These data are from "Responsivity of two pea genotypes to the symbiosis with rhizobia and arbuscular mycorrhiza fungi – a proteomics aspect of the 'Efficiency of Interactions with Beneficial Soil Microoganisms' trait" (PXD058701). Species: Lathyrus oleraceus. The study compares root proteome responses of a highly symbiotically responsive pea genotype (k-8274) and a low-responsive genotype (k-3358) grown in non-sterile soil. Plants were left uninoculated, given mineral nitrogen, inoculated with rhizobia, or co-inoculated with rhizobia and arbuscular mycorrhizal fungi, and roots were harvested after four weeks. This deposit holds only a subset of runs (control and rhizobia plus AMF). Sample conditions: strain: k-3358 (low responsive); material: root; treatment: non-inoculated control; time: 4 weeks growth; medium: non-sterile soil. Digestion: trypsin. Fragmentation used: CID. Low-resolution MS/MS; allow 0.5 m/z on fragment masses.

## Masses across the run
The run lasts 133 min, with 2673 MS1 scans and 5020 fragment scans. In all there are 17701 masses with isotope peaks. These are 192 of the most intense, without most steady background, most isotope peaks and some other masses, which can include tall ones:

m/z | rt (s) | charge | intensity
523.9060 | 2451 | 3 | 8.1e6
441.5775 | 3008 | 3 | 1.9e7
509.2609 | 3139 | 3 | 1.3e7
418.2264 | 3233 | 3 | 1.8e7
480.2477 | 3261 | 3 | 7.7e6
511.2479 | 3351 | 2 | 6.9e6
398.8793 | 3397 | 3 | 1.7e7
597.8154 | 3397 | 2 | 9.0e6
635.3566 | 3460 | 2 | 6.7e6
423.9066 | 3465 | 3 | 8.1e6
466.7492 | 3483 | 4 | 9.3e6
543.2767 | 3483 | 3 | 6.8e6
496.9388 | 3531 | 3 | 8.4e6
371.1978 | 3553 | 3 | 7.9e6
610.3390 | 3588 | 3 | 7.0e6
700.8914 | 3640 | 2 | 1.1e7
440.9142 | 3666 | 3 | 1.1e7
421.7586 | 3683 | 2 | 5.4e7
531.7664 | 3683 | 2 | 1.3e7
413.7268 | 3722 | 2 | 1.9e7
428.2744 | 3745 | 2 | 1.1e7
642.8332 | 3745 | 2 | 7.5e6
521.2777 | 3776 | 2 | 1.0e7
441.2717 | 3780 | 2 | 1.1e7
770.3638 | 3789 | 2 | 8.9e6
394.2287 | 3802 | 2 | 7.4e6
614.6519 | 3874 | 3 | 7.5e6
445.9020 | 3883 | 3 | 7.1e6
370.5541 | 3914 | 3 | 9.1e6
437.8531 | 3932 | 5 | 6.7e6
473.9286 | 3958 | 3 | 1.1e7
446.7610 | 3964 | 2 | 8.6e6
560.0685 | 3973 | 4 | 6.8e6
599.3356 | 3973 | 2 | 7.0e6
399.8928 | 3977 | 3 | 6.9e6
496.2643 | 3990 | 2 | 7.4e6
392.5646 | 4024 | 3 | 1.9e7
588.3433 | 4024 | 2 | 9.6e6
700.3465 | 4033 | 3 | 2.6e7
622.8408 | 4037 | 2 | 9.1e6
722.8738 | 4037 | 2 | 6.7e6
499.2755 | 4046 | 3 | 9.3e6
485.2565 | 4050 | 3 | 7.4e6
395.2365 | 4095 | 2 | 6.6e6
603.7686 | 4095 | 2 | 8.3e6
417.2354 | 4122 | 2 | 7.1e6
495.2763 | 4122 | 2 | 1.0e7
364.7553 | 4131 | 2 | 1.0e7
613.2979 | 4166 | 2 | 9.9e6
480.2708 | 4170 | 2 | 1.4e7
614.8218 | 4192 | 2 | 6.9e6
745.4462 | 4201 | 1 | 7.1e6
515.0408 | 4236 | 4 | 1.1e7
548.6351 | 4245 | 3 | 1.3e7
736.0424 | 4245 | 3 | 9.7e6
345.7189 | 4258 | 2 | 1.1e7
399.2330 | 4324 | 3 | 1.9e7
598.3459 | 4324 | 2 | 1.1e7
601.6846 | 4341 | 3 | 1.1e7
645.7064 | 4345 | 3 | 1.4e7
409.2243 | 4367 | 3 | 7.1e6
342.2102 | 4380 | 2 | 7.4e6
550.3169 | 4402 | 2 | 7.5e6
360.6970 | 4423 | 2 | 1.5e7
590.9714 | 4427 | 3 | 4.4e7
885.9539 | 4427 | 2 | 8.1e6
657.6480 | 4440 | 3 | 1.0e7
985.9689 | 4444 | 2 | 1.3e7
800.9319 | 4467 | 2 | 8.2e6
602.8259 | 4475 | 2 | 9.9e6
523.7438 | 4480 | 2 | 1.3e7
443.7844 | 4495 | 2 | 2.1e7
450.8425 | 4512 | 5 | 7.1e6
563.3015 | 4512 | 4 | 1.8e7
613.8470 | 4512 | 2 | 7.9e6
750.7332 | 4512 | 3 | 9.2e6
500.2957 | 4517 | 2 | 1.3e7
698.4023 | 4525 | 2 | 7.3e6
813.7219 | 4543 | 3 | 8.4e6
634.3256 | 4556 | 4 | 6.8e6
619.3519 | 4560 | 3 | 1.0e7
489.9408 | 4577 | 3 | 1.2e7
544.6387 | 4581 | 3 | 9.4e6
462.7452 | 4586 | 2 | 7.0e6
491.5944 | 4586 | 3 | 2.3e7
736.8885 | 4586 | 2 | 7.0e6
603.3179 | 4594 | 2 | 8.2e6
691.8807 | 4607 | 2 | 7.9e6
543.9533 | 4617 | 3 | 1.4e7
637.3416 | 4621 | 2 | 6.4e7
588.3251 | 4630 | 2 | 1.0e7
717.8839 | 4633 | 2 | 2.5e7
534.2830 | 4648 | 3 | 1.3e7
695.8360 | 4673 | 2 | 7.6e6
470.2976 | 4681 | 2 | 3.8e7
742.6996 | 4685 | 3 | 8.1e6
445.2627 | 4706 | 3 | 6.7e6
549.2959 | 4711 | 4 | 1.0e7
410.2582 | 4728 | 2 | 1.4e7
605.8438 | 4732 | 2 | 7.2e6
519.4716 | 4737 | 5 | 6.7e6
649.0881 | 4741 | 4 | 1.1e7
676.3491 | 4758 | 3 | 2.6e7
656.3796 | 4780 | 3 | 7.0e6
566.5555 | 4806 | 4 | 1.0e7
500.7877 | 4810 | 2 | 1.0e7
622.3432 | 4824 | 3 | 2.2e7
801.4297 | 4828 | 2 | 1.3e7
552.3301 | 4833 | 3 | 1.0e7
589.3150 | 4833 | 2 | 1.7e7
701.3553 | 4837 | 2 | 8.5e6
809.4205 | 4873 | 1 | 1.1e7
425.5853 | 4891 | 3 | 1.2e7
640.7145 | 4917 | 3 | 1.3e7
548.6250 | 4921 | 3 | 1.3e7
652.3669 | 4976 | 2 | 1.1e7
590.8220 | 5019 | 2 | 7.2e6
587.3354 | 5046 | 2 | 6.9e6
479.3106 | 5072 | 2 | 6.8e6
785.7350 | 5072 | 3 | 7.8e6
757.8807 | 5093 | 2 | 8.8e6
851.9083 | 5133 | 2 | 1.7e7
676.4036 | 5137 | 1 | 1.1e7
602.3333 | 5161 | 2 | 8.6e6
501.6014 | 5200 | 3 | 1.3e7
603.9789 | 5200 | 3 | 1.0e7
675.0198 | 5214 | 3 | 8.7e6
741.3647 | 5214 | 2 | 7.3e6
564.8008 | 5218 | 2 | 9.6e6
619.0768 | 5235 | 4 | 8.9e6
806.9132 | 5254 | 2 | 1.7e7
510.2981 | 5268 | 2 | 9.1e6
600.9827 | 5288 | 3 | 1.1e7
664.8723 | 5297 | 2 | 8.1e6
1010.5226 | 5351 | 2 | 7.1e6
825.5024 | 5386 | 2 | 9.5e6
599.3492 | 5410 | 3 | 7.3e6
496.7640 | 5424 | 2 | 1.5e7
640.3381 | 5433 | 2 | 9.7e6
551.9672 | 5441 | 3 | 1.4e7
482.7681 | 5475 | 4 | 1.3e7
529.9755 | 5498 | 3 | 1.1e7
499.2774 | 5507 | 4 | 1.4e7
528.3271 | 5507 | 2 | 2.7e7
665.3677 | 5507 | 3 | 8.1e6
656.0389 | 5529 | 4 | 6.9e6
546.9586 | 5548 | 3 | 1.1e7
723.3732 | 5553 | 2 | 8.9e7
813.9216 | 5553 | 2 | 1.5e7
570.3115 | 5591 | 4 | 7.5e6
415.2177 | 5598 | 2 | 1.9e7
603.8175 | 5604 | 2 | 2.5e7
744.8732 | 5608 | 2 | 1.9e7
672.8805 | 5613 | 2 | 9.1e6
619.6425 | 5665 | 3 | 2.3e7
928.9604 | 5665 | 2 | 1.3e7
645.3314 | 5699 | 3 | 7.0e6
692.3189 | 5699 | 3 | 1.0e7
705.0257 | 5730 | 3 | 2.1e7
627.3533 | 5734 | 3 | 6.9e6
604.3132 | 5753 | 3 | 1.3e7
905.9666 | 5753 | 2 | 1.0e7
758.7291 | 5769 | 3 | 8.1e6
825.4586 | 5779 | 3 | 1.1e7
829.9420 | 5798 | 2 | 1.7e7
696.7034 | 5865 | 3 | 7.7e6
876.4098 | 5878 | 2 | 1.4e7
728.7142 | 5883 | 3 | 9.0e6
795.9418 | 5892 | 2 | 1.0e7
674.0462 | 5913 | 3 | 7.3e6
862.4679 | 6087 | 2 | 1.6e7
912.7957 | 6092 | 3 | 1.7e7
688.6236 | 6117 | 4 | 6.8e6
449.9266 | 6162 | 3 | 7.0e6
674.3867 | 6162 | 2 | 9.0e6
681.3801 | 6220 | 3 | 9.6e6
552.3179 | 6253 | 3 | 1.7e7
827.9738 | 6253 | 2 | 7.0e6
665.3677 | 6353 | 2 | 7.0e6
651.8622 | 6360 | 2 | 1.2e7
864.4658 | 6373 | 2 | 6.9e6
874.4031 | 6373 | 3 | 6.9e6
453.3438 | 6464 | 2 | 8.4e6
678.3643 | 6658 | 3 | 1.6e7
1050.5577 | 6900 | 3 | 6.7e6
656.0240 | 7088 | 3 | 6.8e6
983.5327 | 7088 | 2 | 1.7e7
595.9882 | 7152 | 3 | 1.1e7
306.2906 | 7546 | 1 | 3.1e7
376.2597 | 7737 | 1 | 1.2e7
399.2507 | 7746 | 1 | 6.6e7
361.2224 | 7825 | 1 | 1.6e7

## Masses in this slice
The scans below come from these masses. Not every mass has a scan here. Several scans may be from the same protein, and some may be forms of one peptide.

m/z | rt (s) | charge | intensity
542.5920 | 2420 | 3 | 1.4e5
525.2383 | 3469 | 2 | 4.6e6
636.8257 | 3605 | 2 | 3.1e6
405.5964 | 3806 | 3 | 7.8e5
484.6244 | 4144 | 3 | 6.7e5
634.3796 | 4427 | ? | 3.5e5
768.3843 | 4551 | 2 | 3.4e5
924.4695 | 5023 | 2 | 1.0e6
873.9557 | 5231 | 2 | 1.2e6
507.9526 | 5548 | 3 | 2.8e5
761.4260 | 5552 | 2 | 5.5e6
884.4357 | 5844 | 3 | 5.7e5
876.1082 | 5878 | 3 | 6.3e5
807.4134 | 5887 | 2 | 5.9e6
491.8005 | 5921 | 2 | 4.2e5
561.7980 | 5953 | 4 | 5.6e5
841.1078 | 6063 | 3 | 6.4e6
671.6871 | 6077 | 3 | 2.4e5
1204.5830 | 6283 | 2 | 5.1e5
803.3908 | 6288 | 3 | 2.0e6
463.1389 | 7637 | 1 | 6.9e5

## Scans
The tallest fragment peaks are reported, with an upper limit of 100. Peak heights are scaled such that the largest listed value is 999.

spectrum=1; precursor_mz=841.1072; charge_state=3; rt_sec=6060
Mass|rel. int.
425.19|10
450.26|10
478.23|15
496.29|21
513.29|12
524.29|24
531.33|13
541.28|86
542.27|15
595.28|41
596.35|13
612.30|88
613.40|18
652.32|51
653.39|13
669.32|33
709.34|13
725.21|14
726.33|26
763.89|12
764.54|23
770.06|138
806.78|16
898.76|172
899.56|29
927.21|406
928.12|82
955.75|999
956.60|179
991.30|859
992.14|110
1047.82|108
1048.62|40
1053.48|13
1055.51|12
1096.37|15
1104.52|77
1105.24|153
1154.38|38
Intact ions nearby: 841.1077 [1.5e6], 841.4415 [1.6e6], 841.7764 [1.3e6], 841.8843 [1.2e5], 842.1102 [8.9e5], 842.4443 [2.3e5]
Best match: DVVNLAGGPSYTVELGRFDGLVSR
Certainty: 0.90
Source protein: Peroxidase (KIW84_042540, A0A9D4XB92)
Annotation: 955.75 is y_18++; 991.30 is y_19++; 927.21 is y_17++; 898.76 is y_16++; 770.06 is y_22+++; 1047.82 is y_20++; 612.30 is b_6+; 541.28 is b_5+; 1104.52 is y_21++; 652.32 is b_7-NH3+; 595.28 is b_6-NH3+; 1154.38 is y_22++; 669.32 is b_7+; 726.33 is b_8+; 524.29 is b_5-NH3+; 613.40 is b_6+ M+1; 542.27 is b_5+ M+1; 596.35 is b_6-NH3+ M+1; 653.39 is b_7-NH3+ M+1

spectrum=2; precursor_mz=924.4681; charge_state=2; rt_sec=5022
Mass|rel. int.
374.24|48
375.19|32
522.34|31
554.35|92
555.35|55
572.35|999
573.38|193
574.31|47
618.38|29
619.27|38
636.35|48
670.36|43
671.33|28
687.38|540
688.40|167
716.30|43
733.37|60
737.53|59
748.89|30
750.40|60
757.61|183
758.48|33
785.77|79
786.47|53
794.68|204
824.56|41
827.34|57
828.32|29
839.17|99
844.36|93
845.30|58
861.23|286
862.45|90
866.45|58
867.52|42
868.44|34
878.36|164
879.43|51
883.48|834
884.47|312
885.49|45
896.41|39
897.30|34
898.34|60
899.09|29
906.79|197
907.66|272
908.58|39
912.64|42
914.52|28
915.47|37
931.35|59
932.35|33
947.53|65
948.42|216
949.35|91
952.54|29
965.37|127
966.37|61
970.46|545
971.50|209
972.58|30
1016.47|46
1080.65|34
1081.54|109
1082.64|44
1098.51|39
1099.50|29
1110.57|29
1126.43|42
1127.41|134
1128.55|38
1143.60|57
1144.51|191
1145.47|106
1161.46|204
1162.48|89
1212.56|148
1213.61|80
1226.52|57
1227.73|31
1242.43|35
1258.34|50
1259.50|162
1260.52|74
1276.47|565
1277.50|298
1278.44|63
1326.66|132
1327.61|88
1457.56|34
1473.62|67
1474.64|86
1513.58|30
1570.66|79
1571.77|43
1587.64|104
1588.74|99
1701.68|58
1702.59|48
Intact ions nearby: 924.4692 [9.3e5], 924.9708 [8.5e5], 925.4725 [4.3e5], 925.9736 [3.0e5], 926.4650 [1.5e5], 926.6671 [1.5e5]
Best match: IFNFNNQSPVDPTLNK
Certainty: 0.99
Source protein: Peroxidase (KIW84_042540, A0A9D4XB92)
Annotation: 572.35 is y_5+; 883.48 is y_8+; 1276.47 is b_11+; 970.46 is y_9+; 687.38 is y_6+; 884.47 is y_8+ M+1; 1277.50 is b_11+ M+1; 861.23 is b_7-NH3+; 948.42 is b_8-NH3+; 971.50 is y_9+ M+1; 1161.46 is b_10+; 794.68 is y_14++; 573.38 is y_5+ M+1; 1144.51 is b_10-NH3+; 688.40 is y_6+ M+1; 878.36 is b_7+; 1259.50 is b_11-NH3+; 1212.56 is y_11+; 1326.66 is y_12+; 965.37 is b_8+; 1081.54 is y_10-NH3+; 1145.47 is b_10-NH3+ M+1; 1587.64 is y_14+ or b_14+; 554.35 is y_5-H2O+; 949.35 is b_8-NH3+ M+1; 1162.48 is b_10+ M+1; 1327.61 is y_12+ M+1; 1474.64 is b_13+; 1213.61 is y_11+ M+1; 1260.52 is b_11-NH3+ M+1; 1473.62 is y_13+; 947.53 is b_8-H2O+; 966.37 is b_8+ M+1; 733.37 is b_6-NH3+; 750.40 is b_6+; 1701.68 is b_15+; 866.45 is y_8-NH3+; 1143.60 is b_10-H2O+; 786.47 is y_7+; 879.43 is b_7+ M+1; 1702.59 is b_15+ M+1; 636.35 is b_5+; 374.24 is y_3+; 1082.64 is y_10-NH3+ M+1; 670.36 is y_6-NH3+; 1098.51 is y_10+; 619.27 is b_5-NH3+; 1457.56 is b_13-NH3+; 1080.65 is y_10-H2O+; 522.34 is b_4+; 952.54 is y_9-H2O+; 1099.50 is y_10+ M+1; 618.38 is b_5-H2O+

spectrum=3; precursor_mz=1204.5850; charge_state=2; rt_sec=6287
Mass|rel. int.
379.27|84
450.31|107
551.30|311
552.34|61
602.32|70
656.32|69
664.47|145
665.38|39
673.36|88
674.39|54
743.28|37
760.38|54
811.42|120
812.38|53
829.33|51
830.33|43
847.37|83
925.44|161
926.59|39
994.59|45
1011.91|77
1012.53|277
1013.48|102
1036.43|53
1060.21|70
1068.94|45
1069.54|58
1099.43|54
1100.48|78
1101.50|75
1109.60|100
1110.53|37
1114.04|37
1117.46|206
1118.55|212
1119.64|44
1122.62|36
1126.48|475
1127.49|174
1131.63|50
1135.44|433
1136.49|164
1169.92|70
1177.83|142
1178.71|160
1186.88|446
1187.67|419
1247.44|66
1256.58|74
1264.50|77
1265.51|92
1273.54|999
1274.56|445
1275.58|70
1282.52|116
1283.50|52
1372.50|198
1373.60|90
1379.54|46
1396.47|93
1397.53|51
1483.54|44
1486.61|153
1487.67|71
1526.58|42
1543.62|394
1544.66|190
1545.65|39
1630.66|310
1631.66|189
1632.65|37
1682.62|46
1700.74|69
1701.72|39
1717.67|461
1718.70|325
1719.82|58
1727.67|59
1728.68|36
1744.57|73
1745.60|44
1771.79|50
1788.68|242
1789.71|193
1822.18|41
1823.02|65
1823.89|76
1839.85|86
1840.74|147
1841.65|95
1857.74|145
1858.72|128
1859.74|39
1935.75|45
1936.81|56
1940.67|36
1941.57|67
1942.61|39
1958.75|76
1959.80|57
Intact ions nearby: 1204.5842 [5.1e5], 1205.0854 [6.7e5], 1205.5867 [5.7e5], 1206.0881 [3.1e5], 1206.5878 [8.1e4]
Best match: ATVNSFASSGNVFNSNFITAMTK
Certainty: 0.99
Source protein: Peroxidase (KIW84_042540, A0A9D4XB92)
Annotation: 1273.54 is y_11+; 1126.48 is y_10+; 1717.67 is y_16+; 1274.56 is y_11+ M+1; 1135.44 is b_12+; 1543.62 is y_14+; 1718.70 is y_16+ M+1; 551.30 is y_5+; 1630.66 is y_15+; 1012.53 is y_9+; 1788.68 is y_17+; 1118.55 is y_21++; 1117.46 is b_12-H2O+; 1372.50 is y_12+; 1789.71 is y_17+ M+1; 1544.66 is y_14+ M+1; 1631.66 is y_15+ M+1; 1127.49 is y_10+ M+1; 1136.49 is b_12+ M+1; 925.44 is y_8+; 1486.61 is y_13+; 1840.74 is b_18-NH3+; 664.47 is y_6+; 1857.74 is b_18+; 1858.72 is b_18+ M+1; 811.42 is y_7+; 1282.52 is b_13+; 450.31 is y_4+; 1013.48 is y_9+ M+1; 1109.60 is y_21-H2O++; 1841.65 is b_18-NH3+ M+1; 1396.47 is b_14+; 1265.51 is b_13-NH3+; 1373.60 is y_12+ M+1; 673.36 is b_7-H2O+; 1839.85 is b_18-H2O+; 379.27 is y_3+; 847.37 is b_9-H2O+; 1264.50 is b_13-H2O+; 1011.91 is y_19++; 1958.75 is b_19+; 1256.58 is y_11-NH3+; 1744.57 is b_17+; 1487.67 is y_13+ M+1; 602.32 is b_6-H2O+; 1700.74 is y_16-NH3+; 552.34 is y_5+ M+1; 1727.67 is b_17-NH3+; 1959.80 is b_19+ M+1; 1936.81 is y_18+ M+1; 760.38 is b_8-H2O+; 812.38 is y_7+ M+1; 1036.43 is b_11+; 1283.50 is b_13+ M+1; 1397.53 is b_14+ M+1; 1771.79 is y_17-NH3+; 1379.54 is b_14-NH3+; 1068.94 is y_20++; 1935.75 is y_18+; 1483.54 is b_15+; 1745.60 is b_17+ M+1; 1526.58 is y_14-NH3+; 926.59 is y_8+ M+1; 1701.72 is y_16-NH3+ M+1; 665.38 is y_6+ M+1; 1728.68 is b_17-NH3+ M+1

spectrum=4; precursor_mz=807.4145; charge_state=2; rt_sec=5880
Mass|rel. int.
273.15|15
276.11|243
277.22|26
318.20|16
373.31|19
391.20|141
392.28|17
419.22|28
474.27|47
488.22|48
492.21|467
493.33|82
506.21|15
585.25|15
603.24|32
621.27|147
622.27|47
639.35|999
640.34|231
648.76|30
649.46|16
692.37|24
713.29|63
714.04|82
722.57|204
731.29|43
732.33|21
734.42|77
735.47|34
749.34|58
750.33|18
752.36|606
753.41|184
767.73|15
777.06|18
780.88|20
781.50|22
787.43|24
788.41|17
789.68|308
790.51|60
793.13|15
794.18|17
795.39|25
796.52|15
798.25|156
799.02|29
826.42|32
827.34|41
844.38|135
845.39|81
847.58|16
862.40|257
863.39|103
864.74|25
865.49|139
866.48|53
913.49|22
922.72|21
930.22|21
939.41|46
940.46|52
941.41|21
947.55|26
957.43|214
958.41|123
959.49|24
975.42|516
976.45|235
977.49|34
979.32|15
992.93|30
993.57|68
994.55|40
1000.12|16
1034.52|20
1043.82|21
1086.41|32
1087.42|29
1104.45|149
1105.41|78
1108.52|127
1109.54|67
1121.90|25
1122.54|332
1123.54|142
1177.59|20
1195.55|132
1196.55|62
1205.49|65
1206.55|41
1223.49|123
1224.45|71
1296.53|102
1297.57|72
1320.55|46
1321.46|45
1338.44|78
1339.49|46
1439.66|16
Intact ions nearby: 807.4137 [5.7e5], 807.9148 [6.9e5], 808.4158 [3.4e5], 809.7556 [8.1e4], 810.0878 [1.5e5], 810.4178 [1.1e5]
Best match: GLFTSDQILFTDTR
Certainty: 0.99
Source protein: Peroxidase (KIW84_042540, A0A9D4XB92)
Annotation: 639.35 is y_5+; 752.36 is y_6+; 975.42 is b_9+; 492.21 is y_4+; 1122.54 is b_10+; 862.40 is b_8+; 276.11 is y_2+; 640.34 is y_5+ M+1; 957.43 is b_9-H2O+; 722.57 is y_12++; 753.41 is y_6+ M+1; 798.25 is p-H2O++; 1104.45 is b_10-H2O+; 621.27 is b_6+; 1123.54 is b_10+ M+1; 391.20 is y_3+; 865.49 is y_7+; 844.38 is b_8-H2O+; 1195.55 is y_10+; 1108.52 is y_9+; 1223.49 is b_11+; 863.39 is b_8+ M+1; 1296.53 is y_11+; 493.33 is y_4+ M+1; 1105.41 is b_10-H2O+ M+1; 734.42 is y_6-H2O+; 1297.57 is y_11+ M+1; 1224.45 is b_11+ M+1; 993.57 is y_8+; 1109.54 is y_9+ M+1; 1205.49 is b_11-H2O+; 1196.55 is y_10+ M+1; 749.34 is b_7+; 866.48 is y_7+ M+1; 488.22 is b_5-H2O+; 474.27 is y_4-H2O+; 1320.55 is b_12-H2O+; 1321.46 is b_12-H2O+ M+1; 731.29 is b_7-H2O+; 994.55 is y_8+ M+1; 735.47 is y_6-H2O+ M+1; 603.24 is b_6-H2O+; 648.76 is y_11++; 419.22 is b_4+; 1177.59 is y_10-H2O+; 750.33 is b_7+ M+1; 392.28 is y_3+ M+1; 1439.66 is b_13+; 506.21 is b_5+

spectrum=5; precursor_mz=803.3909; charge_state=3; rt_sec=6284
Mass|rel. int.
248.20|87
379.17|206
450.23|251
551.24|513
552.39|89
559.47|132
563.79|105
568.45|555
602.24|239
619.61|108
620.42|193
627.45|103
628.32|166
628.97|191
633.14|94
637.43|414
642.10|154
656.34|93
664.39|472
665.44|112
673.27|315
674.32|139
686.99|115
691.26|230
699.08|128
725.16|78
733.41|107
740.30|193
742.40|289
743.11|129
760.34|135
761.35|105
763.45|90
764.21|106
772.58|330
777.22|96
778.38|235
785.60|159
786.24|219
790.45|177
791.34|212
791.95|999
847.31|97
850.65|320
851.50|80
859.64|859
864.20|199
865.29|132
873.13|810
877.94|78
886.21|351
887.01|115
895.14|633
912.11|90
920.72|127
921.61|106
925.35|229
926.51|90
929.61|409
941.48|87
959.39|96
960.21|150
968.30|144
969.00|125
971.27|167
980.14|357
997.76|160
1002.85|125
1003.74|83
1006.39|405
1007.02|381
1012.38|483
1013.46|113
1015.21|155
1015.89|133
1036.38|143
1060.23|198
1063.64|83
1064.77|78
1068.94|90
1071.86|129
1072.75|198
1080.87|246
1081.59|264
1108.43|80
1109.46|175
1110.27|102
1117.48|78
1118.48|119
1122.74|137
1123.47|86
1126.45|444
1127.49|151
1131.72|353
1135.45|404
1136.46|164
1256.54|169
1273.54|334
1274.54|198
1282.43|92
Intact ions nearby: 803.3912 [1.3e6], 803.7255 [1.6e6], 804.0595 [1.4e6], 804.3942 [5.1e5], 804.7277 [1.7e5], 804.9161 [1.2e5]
Same neutral mass as scan 3, in a different charge state and at about the same time. Recurring here: scan 3's y_4+, y_5+, y_6+, y_8+, y_9+, y_10+, y_11+ and y_20++.
Best match: ATVNSFASSGNVFNSNFITAMTK
Certainty: 0.99
Source protein: Peroxidase (KIW84_042540, A0A9D4XB92)
Annotation: 859.64 is y_16++; 873.13 is b_17++; 895.14 is y_17++; 568.45 is b_12++; 551.24 is y_5+; 1012.38 is y_9+; 664.39 is y_6+; 1126.45 is y_10+; 637.43 is y_11++; 929.61 is b_18++; 1006.39 is b_20-H2O++; 1135.45 is b_12+; 980.14 is b_19++; 1131.72 is b_22++; 1273.54 is y_11+; 772.58 is y_14++; 673.27 is b_7-H2O+; 742.40 is b_15++; 450.23 is y_4+; 1080.87 is b_21++; 602.24 is b_6-H2O+; 778.38 is b_8+; 691.26 is b_7+; 925.35 is y_8+; 379.17 is y_3+; 1274.54 is y_11+ M+1; 790.45 is b_16-H2O++; 1109.46 is y_10-NH3+ or y_21-H2O++; 1136.46 is b_12+ M+1; 1127.49 is y_10+ M+1; 968.30 is y_18++; 1036.38 is b_11+; 674.32 is b_7-H2O+ M+1; 1118.48 is y_21++ or b_12-NH3+; 686.99 is y_12++; 1013.46 is y_9+ M+1; 665.44 is y_6+ M+1; 847.31 is b_9-H2O+; 1282.43 is b_13+; 926.51 is y_8+ M+1; 1068.94 is y_20++; 552.39 is y_5+ M+1; 248.20 is y_2+; 1108.43 is y_10-H2O+; 1117.48 is b_12-H2O+

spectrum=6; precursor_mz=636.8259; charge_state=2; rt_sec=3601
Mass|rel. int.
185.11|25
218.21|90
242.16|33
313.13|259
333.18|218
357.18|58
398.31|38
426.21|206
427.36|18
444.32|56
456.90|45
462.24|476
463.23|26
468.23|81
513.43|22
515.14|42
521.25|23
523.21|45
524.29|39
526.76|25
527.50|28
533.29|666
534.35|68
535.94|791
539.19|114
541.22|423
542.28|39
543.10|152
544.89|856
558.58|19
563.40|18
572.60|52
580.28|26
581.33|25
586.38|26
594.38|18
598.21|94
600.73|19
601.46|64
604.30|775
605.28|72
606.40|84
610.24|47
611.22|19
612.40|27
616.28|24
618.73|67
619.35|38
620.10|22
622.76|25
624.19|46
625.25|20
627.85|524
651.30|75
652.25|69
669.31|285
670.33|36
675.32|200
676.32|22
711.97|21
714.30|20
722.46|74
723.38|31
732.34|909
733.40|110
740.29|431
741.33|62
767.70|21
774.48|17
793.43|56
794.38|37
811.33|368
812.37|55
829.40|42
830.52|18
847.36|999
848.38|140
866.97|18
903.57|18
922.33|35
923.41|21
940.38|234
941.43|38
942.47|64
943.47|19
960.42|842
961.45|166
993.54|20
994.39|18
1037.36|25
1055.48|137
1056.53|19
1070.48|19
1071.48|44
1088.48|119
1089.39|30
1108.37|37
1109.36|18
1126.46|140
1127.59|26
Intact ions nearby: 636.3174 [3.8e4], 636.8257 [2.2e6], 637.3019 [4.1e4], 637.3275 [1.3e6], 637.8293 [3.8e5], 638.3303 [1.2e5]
Best match: LAQAVQEADEAK
Certainty: 0.45
Other contenders: LQAAVQEADEAK [0.15]; LQAAVQEAEDAK [0.15]
The order of two neighbouring residues is in doubt.
Annotation (first sequence): 544.89 is y_10++; 960.42 is y_9+; 533.29 is y_5+; 627.85 is p-H2O++; 462.24 is y_4+; 740.29 is b_7+; 811.33 is b_8+; 313.13 is b_3+; 961.45 is y_9+ M+1; 1126.46 is b_11+; 1055.48 is b_10+; 1088.48 is y_10+; 218.21 is y_2+; 534.35 is y_5+ M+1; 942.47 is y_9-H2O+; 741.33 is b_7+ M+1; 793.43 is b_8-H2O+; 812.37 is b_8+ M+1; 1071.48 is y_10-NH3+; 1089.39 is y_10+ M+1; 580.28 is y_11++; 1127.59 is b_11+ M+1; 463.23 is y_4+ M+1; 185.11 is b_2+; 1037.36 is b_10-H2O+; 1070.48 is y_10-H2O+; 1056.53 is b_10+ M+1

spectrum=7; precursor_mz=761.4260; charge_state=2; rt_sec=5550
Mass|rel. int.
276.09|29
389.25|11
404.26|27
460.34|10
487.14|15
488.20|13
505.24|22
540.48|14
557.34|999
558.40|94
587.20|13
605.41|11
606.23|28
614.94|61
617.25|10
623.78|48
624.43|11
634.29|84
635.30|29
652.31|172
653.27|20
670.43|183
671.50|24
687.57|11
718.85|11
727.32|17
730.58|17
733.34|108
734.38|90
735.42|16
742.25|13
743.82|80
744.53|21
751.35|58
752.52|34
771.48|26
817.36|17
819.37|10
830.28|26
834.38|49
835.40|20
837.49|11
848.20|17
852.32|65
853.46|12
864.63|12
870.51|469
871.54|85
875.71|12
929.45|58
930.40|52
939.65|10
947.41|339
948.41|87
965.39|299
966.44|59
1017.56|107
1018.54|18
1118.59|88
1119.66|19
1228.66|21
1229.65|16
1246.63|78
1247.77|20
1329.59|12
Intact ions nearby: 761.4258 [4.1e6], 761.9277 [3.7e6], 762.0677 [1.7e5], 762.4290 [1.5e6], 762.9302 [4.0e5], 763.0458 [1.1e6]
Best match: FQQTFVTIPATLR
Certainty: 0.99
Source protein: Peroxidase (KIW84_042540, A0A9D4XB92)
Annotation: 557.34 is y_5+; 870.51 is y_8+; 947.41 is b_8-H2O+; 965.39 is b_8+; 670.43 is y_6+; 652.31 is b_5+; 733.34 is b_6-H2O+; 1017.56 is y_9+; 558.40 is y_5+ M+1; 1118.59 is y_10+; 871.54 is y_8+ M+1; 634.29 is b_5-H2O+; 1246.63 is y_11+; 852.32 is b_7+; 614.94 is y_11-H2O++; 966.44 is b_8+ M+1; 751.35 is b_6+; 834.38 is b_7-H2O+; 623.78 is y_11++; 276.09 is b_2+; 404.26 is b_3+; 771.48 is y_7+; 671.50 is y_6+ M+1; 505.24 is b_4+; 1228.66 is y_11-H2O+; 1247.77 is y_11+ M+1; 1119.66 is y_10+ M+1; 1018.54 is y_9+ M+1; 389.25 is y_3+

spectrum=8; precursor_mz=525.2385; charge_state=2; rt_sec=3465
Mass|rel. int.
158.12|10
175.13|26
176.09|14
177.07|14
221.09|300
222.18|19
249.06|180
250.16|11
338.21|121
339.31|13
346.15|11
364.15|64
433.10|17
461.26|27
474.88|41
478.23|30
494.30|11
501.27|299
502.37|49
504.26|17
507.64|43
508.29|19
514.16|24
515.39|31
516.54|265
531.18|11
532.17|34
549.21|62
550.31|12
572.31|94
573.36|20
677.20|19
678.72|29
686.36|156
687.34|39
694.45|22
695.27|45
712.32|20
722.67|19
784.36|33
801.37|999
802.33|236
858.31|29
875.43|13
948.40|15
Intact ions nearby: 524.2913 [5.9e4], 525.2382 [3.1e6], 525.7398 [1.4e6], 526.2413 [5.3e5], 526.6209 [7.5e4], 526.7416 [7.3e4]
Best match: TFDNAYYR
Certainty: 0.99
Source protein: Peroxidase (KIW84_042540, A0A9D4XB92)
Annotation: 801.37 is y_6+; 221.09 is a_2+; 501.27 is y_3+; 516.54 is p-H2O++; 802.33 is y_6+ M+1; 249.06 is b_2+; 686.36 is y_5+; 338.21 is y_2+; 572.31 is y_4+; 364.15 is b_3+; 549.21 is b_5+; 502.37 is y_3+ M+1; 695.27 is b_6-NH3+; 474.88 is y_7++; 687.34 is y_5+ M+1; 532.17 is b_5-NH3+; 784.36 is y_6-NH3+; 478.23 is b_4+; 858.31 is b_7-NH3+; 461.26 is b_4-NH3+; 175.13 is y_1+; 694.45 is b_6-H2O+; 573.36 is y_4+ M+1; 712.32 is b_6+; 550.31 is b_5+ M+1

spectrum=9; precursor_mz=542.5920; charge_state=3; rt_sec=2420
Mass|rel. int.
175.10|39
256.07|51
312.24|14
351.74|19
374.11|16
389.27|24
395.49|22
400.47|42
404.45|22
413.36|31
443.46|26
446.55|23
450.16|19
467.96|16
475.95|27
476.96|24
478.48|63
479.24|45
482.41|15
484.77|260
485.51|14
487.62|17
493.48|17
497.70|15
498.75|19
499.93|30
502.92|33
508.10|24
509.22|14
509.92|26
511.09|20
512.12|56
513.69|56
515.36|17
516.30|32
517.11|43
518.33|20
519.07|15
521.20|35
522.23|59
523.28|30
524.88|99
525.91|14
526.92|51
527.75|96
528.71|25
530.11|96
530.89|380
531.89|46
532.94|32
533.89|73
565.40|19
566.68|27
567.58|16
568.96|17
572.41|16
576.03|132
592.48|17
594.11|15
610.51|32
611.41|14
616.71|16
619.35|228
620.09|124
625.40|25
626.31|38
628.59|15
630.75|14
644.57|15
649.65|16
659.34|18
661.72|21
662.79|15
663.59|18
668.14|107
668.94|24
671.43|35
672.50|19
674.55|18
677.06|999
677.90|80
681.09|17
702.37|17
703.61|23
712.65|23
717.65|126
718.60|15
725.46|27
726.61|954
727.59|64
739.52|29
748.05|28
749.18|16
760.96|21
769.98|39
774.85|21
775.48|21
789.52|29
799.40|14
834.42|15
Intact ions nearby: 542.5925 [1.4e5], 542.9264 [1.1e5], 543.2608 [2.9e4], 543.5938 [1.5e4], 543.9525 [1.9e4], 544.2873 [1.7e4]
Best match: SSVDSGAHSATNSLHR
Certainty: 0.99
Source protein: acylaminoacyl-peptidase (KIW84_063256, A0A9D5A9E3)
Annotation: 677.06 is y_13++; 726.61 is y_14++ or b_15++; 484.77 is y_14+++ or b_15+++; 619.35 is y_12++; 576.03 is y_11++; 668.14 is y_13-H2O++ or y_13-NH3++; 626.31 is y_5+; 389.27 is b_4+

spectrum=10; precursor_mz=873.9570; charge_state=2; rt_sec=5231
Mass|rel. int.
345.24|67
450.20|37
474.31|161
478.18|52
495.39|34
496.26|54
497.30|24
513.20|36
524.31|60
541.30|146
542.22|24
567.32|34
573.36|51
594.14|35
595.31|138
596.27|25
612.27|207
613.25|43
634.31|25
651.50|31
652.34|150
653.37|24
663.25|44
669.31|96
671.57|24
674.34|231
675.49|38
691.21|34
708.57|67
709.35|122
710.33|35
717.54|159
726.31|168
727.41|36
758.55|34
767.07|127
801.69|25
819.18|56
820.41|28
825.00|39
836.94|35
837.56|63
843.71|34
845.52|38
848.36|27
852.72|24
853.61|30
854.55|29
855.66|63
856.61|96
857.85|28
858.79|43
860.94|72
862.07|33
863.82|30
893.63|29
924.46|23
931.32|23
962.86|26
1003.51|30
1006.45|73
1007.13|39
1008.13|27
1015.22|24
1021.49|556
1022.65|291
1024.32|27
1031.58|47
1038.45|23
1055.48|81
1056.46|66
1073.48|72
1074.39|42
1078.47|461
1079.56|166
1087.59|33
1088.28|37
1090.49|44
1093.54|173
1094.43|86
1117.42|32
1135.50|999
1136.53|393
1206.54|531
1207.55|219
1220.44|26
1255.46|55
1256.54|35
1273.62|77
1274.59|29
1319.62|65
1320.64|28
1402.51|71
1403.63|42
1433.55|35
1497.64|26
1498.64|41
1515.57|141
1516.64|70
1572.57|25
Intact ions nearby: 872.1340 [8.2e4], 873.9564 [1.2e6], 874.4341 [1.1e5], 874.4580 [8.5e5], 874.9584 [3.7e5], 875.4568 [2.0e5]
Against scan 1, this peptide measures about 774.40 Da lighter. Recurring here: that scan's b_5+, b_6+, b_7+ and b_8+. Shifted by that mass, divided by the ion's charge: that scan's y_21++ to 717.54 (y_14++ here), y_22++ to 767.07 (y_15++ here).
Best match: DVVNLAGGPSYTVELGR
Certainty: 0.99
Source protein: Peroxidase (KIW84_042540, A0A9D4XB92)
Annotation: 1135.50 is y_11+; 1021.49 is y_9+; 1206.54 is y_12+; 1078.47 is y_10+; 1136.53 is y_11+ M+1; 1022.65 is y_9+ M+1; 674.34 is y_6+; 1207.55 is y_12+ M+1; 612.27 is b_6+; 726.31 is b_8+; 1079.56 is y_10+ M+1; 474.31 is y_4+; 717.54 is y_14++; 652.34 is b_7-NH3+; 541.30 is b_5+; 595.31 is b_6-NH3+; 767.07 is y_15++; 709.35 is b_8-NH3+; 669.31 is b_7+; 1055.48 is b_11-H2O+; 1273.62 is b_13+; 1073.48 is b_11+; 345.24 is y_3+; 1319.62 is y_13+; 524.31 is b_5-NH3+; 573.36 is y_5+; 613.25 is b_6+ M+1; 1074.39 is b_11+ M+1; 1498.64 is b_15-NH3+; 675.49 is y_6+ M+1; 727.41 is b_8+ M+1; 513.20 is a_5+; 710.33 is b_8-NH3+ M+1; 1117.42 is y_11-H2O+; 1003.51 is y_9-H2O+; 1274.59 is b_13+ M+1; 1320.64 is y_13+ M+1; 1497.64 is b_15-H2O+; 596.27 is b_6-NH3+ M+1; 653.37 is b_7-NH3+ M+1; 542.22 is b_5+ M+1; 924.46 is y_8+

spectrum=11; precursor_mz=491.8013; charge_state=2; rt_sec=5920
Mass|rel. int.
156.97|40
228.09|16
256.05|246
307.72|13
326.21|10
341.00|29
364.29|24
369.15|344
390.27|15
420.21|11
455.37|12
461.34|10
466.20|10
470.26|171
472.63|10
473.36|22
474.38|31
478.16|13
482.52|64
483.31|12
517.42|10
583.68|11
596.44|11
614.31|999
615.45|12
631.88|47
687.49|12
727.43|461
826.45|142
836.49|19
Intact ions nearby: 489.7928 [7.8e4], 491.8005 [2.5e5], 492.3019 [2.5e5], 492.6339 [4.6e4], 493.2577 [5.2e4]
Best match: unknown

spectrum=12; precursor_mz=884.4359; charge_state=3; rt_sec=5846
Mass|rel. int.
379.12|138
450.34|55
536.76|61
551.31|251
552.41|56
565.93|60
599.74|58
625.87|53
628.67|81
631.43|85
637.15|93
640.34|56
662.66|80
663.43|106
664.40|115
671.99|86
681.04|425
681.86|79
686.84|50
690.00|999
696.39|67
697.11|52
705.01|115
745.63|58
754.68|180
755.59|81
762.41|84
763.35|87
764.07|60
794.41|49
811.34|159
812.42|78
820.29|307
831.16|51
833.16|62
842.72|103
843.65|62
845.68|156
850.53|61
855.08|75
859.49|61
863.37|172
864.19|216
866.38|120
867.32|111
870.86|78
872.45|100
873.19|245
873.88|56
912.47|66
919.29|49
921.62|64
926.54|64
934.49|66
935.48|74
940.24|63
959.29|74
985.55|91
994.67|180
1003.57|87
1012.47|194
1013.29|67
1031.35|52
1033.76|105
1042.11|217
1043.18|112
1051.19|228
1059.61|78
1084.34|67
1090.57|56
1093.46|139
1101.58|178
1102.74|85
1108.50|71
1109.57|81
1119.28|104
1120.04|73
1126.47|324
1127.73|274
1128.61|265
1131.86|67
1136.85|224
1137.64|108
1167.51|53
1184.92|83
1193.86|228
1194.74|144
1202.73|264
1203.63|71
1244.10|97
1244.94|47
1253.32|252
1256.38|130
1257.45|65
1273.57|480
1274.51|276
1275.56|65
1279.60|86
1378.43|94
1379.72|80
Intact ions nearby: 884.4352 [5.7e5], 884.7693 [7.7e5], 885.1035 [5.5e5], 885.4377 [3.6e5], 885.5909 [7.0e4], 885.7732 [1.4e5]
Against scan 3, this peptide measures about 243.13 Da heavier. Recurring here: scan 3's y_3+, y_5+, y_6+, y_7+, y_9+, y_10+ and y_11+. Shifted by that mass: scan 3's b_11+ to 1279.60 (b_13+ here).
Best match: SRATVNSFASSGNVFNSNFITAMTK
Certainty: 0.99
Source protein: Peroxidase (KIW84_042540, A0A9D4XB92)
Annotation: 690.00 is b_14++; 1273.57 is y_11+; 681.04 is b_14-H2O++; 1126.47 is y_10+; 820.29 is b_16++; 1274.51 is y_11+ M+1; 1202.73 is b_23++; 1253.32 is b_24++; 551.31 is y_5+; 1051.19 is b_20++; 1136.85 is b_22++; 1042.11 is b_20-H2O++; 864.19 is b_17++; 1012.47 is y_9+; 994.67 is b_19++; 1101.58 is b_21++; 863.37 is b_8+; 811.34 is y_7+; 379.12 is y_3+; 664.40 is y_6+; 1244.10 is b_24-H2O++; 985.55 is b_19-H2O++; 763.35 is b_15++ or y_14-H2O++; 1279.60 is b_13+; 631.43 is b_13-H2O++; 1109.57 is y_21-H2O++ or y_10-NH3+; 812.42 is y_7+ M+1; 1013.29 is y_9+ M+1; 934.49 is b_9+; 859.49 is y_16++; 552.41 is y_5+ M+1; 640.34 is b_13++; 1090.57 is b_11-H2O+; 686.84 is y_12++; 794.41 is y_7-NH3+

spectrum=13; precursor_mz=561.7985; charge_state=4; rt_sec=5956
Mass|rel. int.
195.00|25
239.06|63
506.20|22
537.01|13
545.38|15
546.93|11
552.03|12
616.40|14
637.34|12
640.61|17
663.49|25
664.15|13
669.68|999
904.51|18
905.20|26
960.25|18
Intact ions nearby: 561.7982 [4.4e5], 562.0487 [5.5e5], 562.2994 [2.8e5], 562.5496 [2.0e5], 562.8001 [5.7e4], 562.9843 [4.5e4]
Best match: THPTYEEMVKEAIVALKER
Certainty: 0.90
Source protein: Histone H1 (His1, Q9AT23)
Annotation: 669.68 is y_17+++; 239.06 is b_2+; 663.49 is y_17-H2O+++; 545.38 is y_4+; 616.40 is y_5+

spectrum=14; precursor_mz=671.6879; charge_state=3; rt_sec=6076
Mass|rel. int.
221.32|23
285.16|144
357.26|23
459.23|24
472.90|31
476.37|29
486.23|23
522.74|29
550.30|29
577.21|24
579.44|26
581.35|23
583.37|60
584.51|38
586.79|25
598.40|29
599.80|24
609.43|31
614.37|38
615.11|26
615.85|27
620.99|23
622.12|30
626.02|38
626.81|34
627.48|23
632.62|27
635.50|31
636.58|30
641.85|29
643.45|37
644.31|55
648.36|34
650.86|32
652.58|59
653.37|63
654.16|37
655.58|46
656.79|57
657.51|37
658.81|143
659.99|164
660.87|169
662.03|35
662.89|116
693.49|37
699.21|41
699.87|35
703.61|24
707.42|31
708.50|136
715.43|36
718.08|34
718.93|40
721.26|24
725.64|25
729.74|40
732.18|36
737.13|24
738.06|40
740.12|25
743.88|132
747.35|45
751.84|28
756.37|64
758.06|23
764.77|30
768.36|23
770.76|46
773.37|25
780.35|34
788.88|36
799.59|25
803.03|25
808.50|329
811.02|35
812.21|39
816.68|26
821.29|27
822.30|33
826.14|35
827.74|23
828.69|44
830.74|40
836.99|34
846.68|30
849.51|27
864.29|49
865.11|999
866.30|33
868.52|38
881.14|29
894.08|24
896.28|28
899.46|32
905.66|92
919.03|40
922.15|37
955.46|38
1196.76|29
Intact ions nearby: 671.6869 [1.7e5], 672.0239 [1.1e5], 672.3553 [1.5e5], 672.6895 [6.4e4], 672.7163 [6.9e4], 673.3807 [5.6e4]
Best match: NGILEAYSGIFQGFKGSPK
Certainty: 0.90
Source protein: Importin subunit beta-1 (KIW84_070679, A0A9D4ZUS0)
Annotation: 865.11 is y_16++; 808.50 is y_15++; 285.16 is b_3+; 708.50 is y_13++; 743.88 is y_14++; 905.66 is b_9+; 598.40 is b_6+

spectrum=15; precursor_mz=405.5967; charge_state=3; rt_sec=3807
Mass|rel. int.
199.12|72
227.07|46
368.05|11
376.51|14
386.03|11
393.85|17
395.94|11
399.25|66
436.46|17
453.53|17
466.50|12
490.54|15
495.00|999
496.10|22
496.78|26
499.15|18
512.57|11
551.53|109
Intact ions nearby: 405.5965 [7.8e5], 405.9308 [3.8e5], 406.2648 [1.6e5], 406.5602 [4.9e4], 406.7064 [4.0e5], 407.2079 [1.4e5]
Best match: LLGLRPYVKR
Certainty: 0.75
Source protein: Chalcone synthase 5 (CHS5, O23884) (or a close relative), if the peptide is right
Annotation: 495.00 is y_8++; 551.53 is y_9++; 227.07 is b_2+

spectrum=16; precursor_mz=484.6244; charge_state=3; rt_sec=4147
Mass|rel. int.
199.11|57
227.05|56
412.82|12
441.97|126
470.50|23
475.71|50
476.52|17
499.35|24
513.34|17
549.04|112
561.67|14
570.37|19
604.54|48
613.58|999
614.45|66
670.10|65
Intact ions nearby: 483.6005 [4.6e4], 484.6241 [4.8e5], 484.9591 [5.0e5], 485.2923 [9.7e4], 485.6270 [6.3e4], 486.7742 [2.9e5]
Best match: LLEVDNRVVVPAK
Certainty: 0.99
Source protein: Cytochrome c oxidase subunit 2 (COX2, Q00809)
Annotation: 613.58 is y_11++; 441.97 is y_8++; 549.04 is y_10++; 670.10 is y_12++; 199.11 is a_2+; 227.05 is b_2+; 604.54 is y_11-H2O++; 499.35 is y_9++; 470.50 is b_8++; 570.37 is b_5+; 513.34 is y_5+

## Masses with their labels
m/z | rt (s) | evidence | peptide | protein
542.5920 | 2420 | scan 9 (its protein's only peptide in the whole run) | SSVDSGAHSATNSLHR | acylaminoacyl-peptidase (A0A9D5A9E3) (rests on one peptide)
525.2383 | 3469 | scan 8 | TFDNAYYR | Peroxidase (A0A9D4XB92)
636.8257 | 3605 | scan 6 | LAQAVQEADEAK (only a guess) | -
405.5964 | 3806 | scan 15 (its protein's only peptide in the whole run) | LLGLRPYVKR (uncertain) | CHS5 (or a close relative), if the peptide is right (rests on one peptide)
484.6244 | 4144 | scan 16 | LLEVDNRVVVPAK | COX2
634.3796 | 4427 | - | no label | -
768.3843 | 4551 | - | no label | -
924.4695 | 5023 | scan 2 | IFNFNNQSPVDPTLNK | Peroxidase (A0A9D4XB92)
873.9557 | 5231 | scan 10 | DVVNLAGGPSYTVELGR | Peroxidase (A0A9D4XB92)
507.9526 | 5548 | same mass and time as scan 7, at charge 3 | FQQTFVTIPATLR | Peroxidase (A0A9D4XB92)
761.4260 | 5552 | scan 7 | FQQTFVTIPATLR | Peroxidase (A0A9D4XB92)
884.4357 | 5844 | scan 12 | SRATVNSFASSGNVFNSNFITAMTK | Peroxidase (A0A9D4XB92)
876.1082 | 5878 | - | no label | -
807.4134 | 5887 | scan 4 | GLFTSDQILFTDTR | Peroxidase (A0A9D4XB92)
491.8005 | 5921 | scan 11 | no label | -
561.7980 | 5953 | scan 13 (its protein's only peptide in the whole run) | THPTYEEMVKEAIVALKER | His1 (rests on one peptide)
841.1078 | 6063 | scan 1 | DVVNLAGGPSYTVELGRFDGLVSR | Peroxidase (A0A9D4XB92)
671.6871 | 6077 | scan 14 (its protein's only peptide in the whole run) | NGILEAYSGIFQGFKGSPK | Importin subunit beta-1 (A0A9D4ZUS0) (rests on one peptide)
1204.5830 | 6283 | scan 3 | ATVNSFASSGNVFNSNFITAMTK | Peroxidase (A0A9D4XB92)
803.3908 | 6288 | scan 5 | ATVNSFASSGNVFNSNFITAMTK | Peroxidase (A0A9D4XB92)
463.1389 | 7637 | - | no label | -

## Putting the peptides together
- Scans 1, 2, 3, 4, 5, 7, 8, 10 and 12: 8 peptides of Peroxidase (KIW84_042540, A0A9D4XB92). These scans cover residues 57-69, 141-164, 217-232, 261-268 and 275-313 of its 334 residues.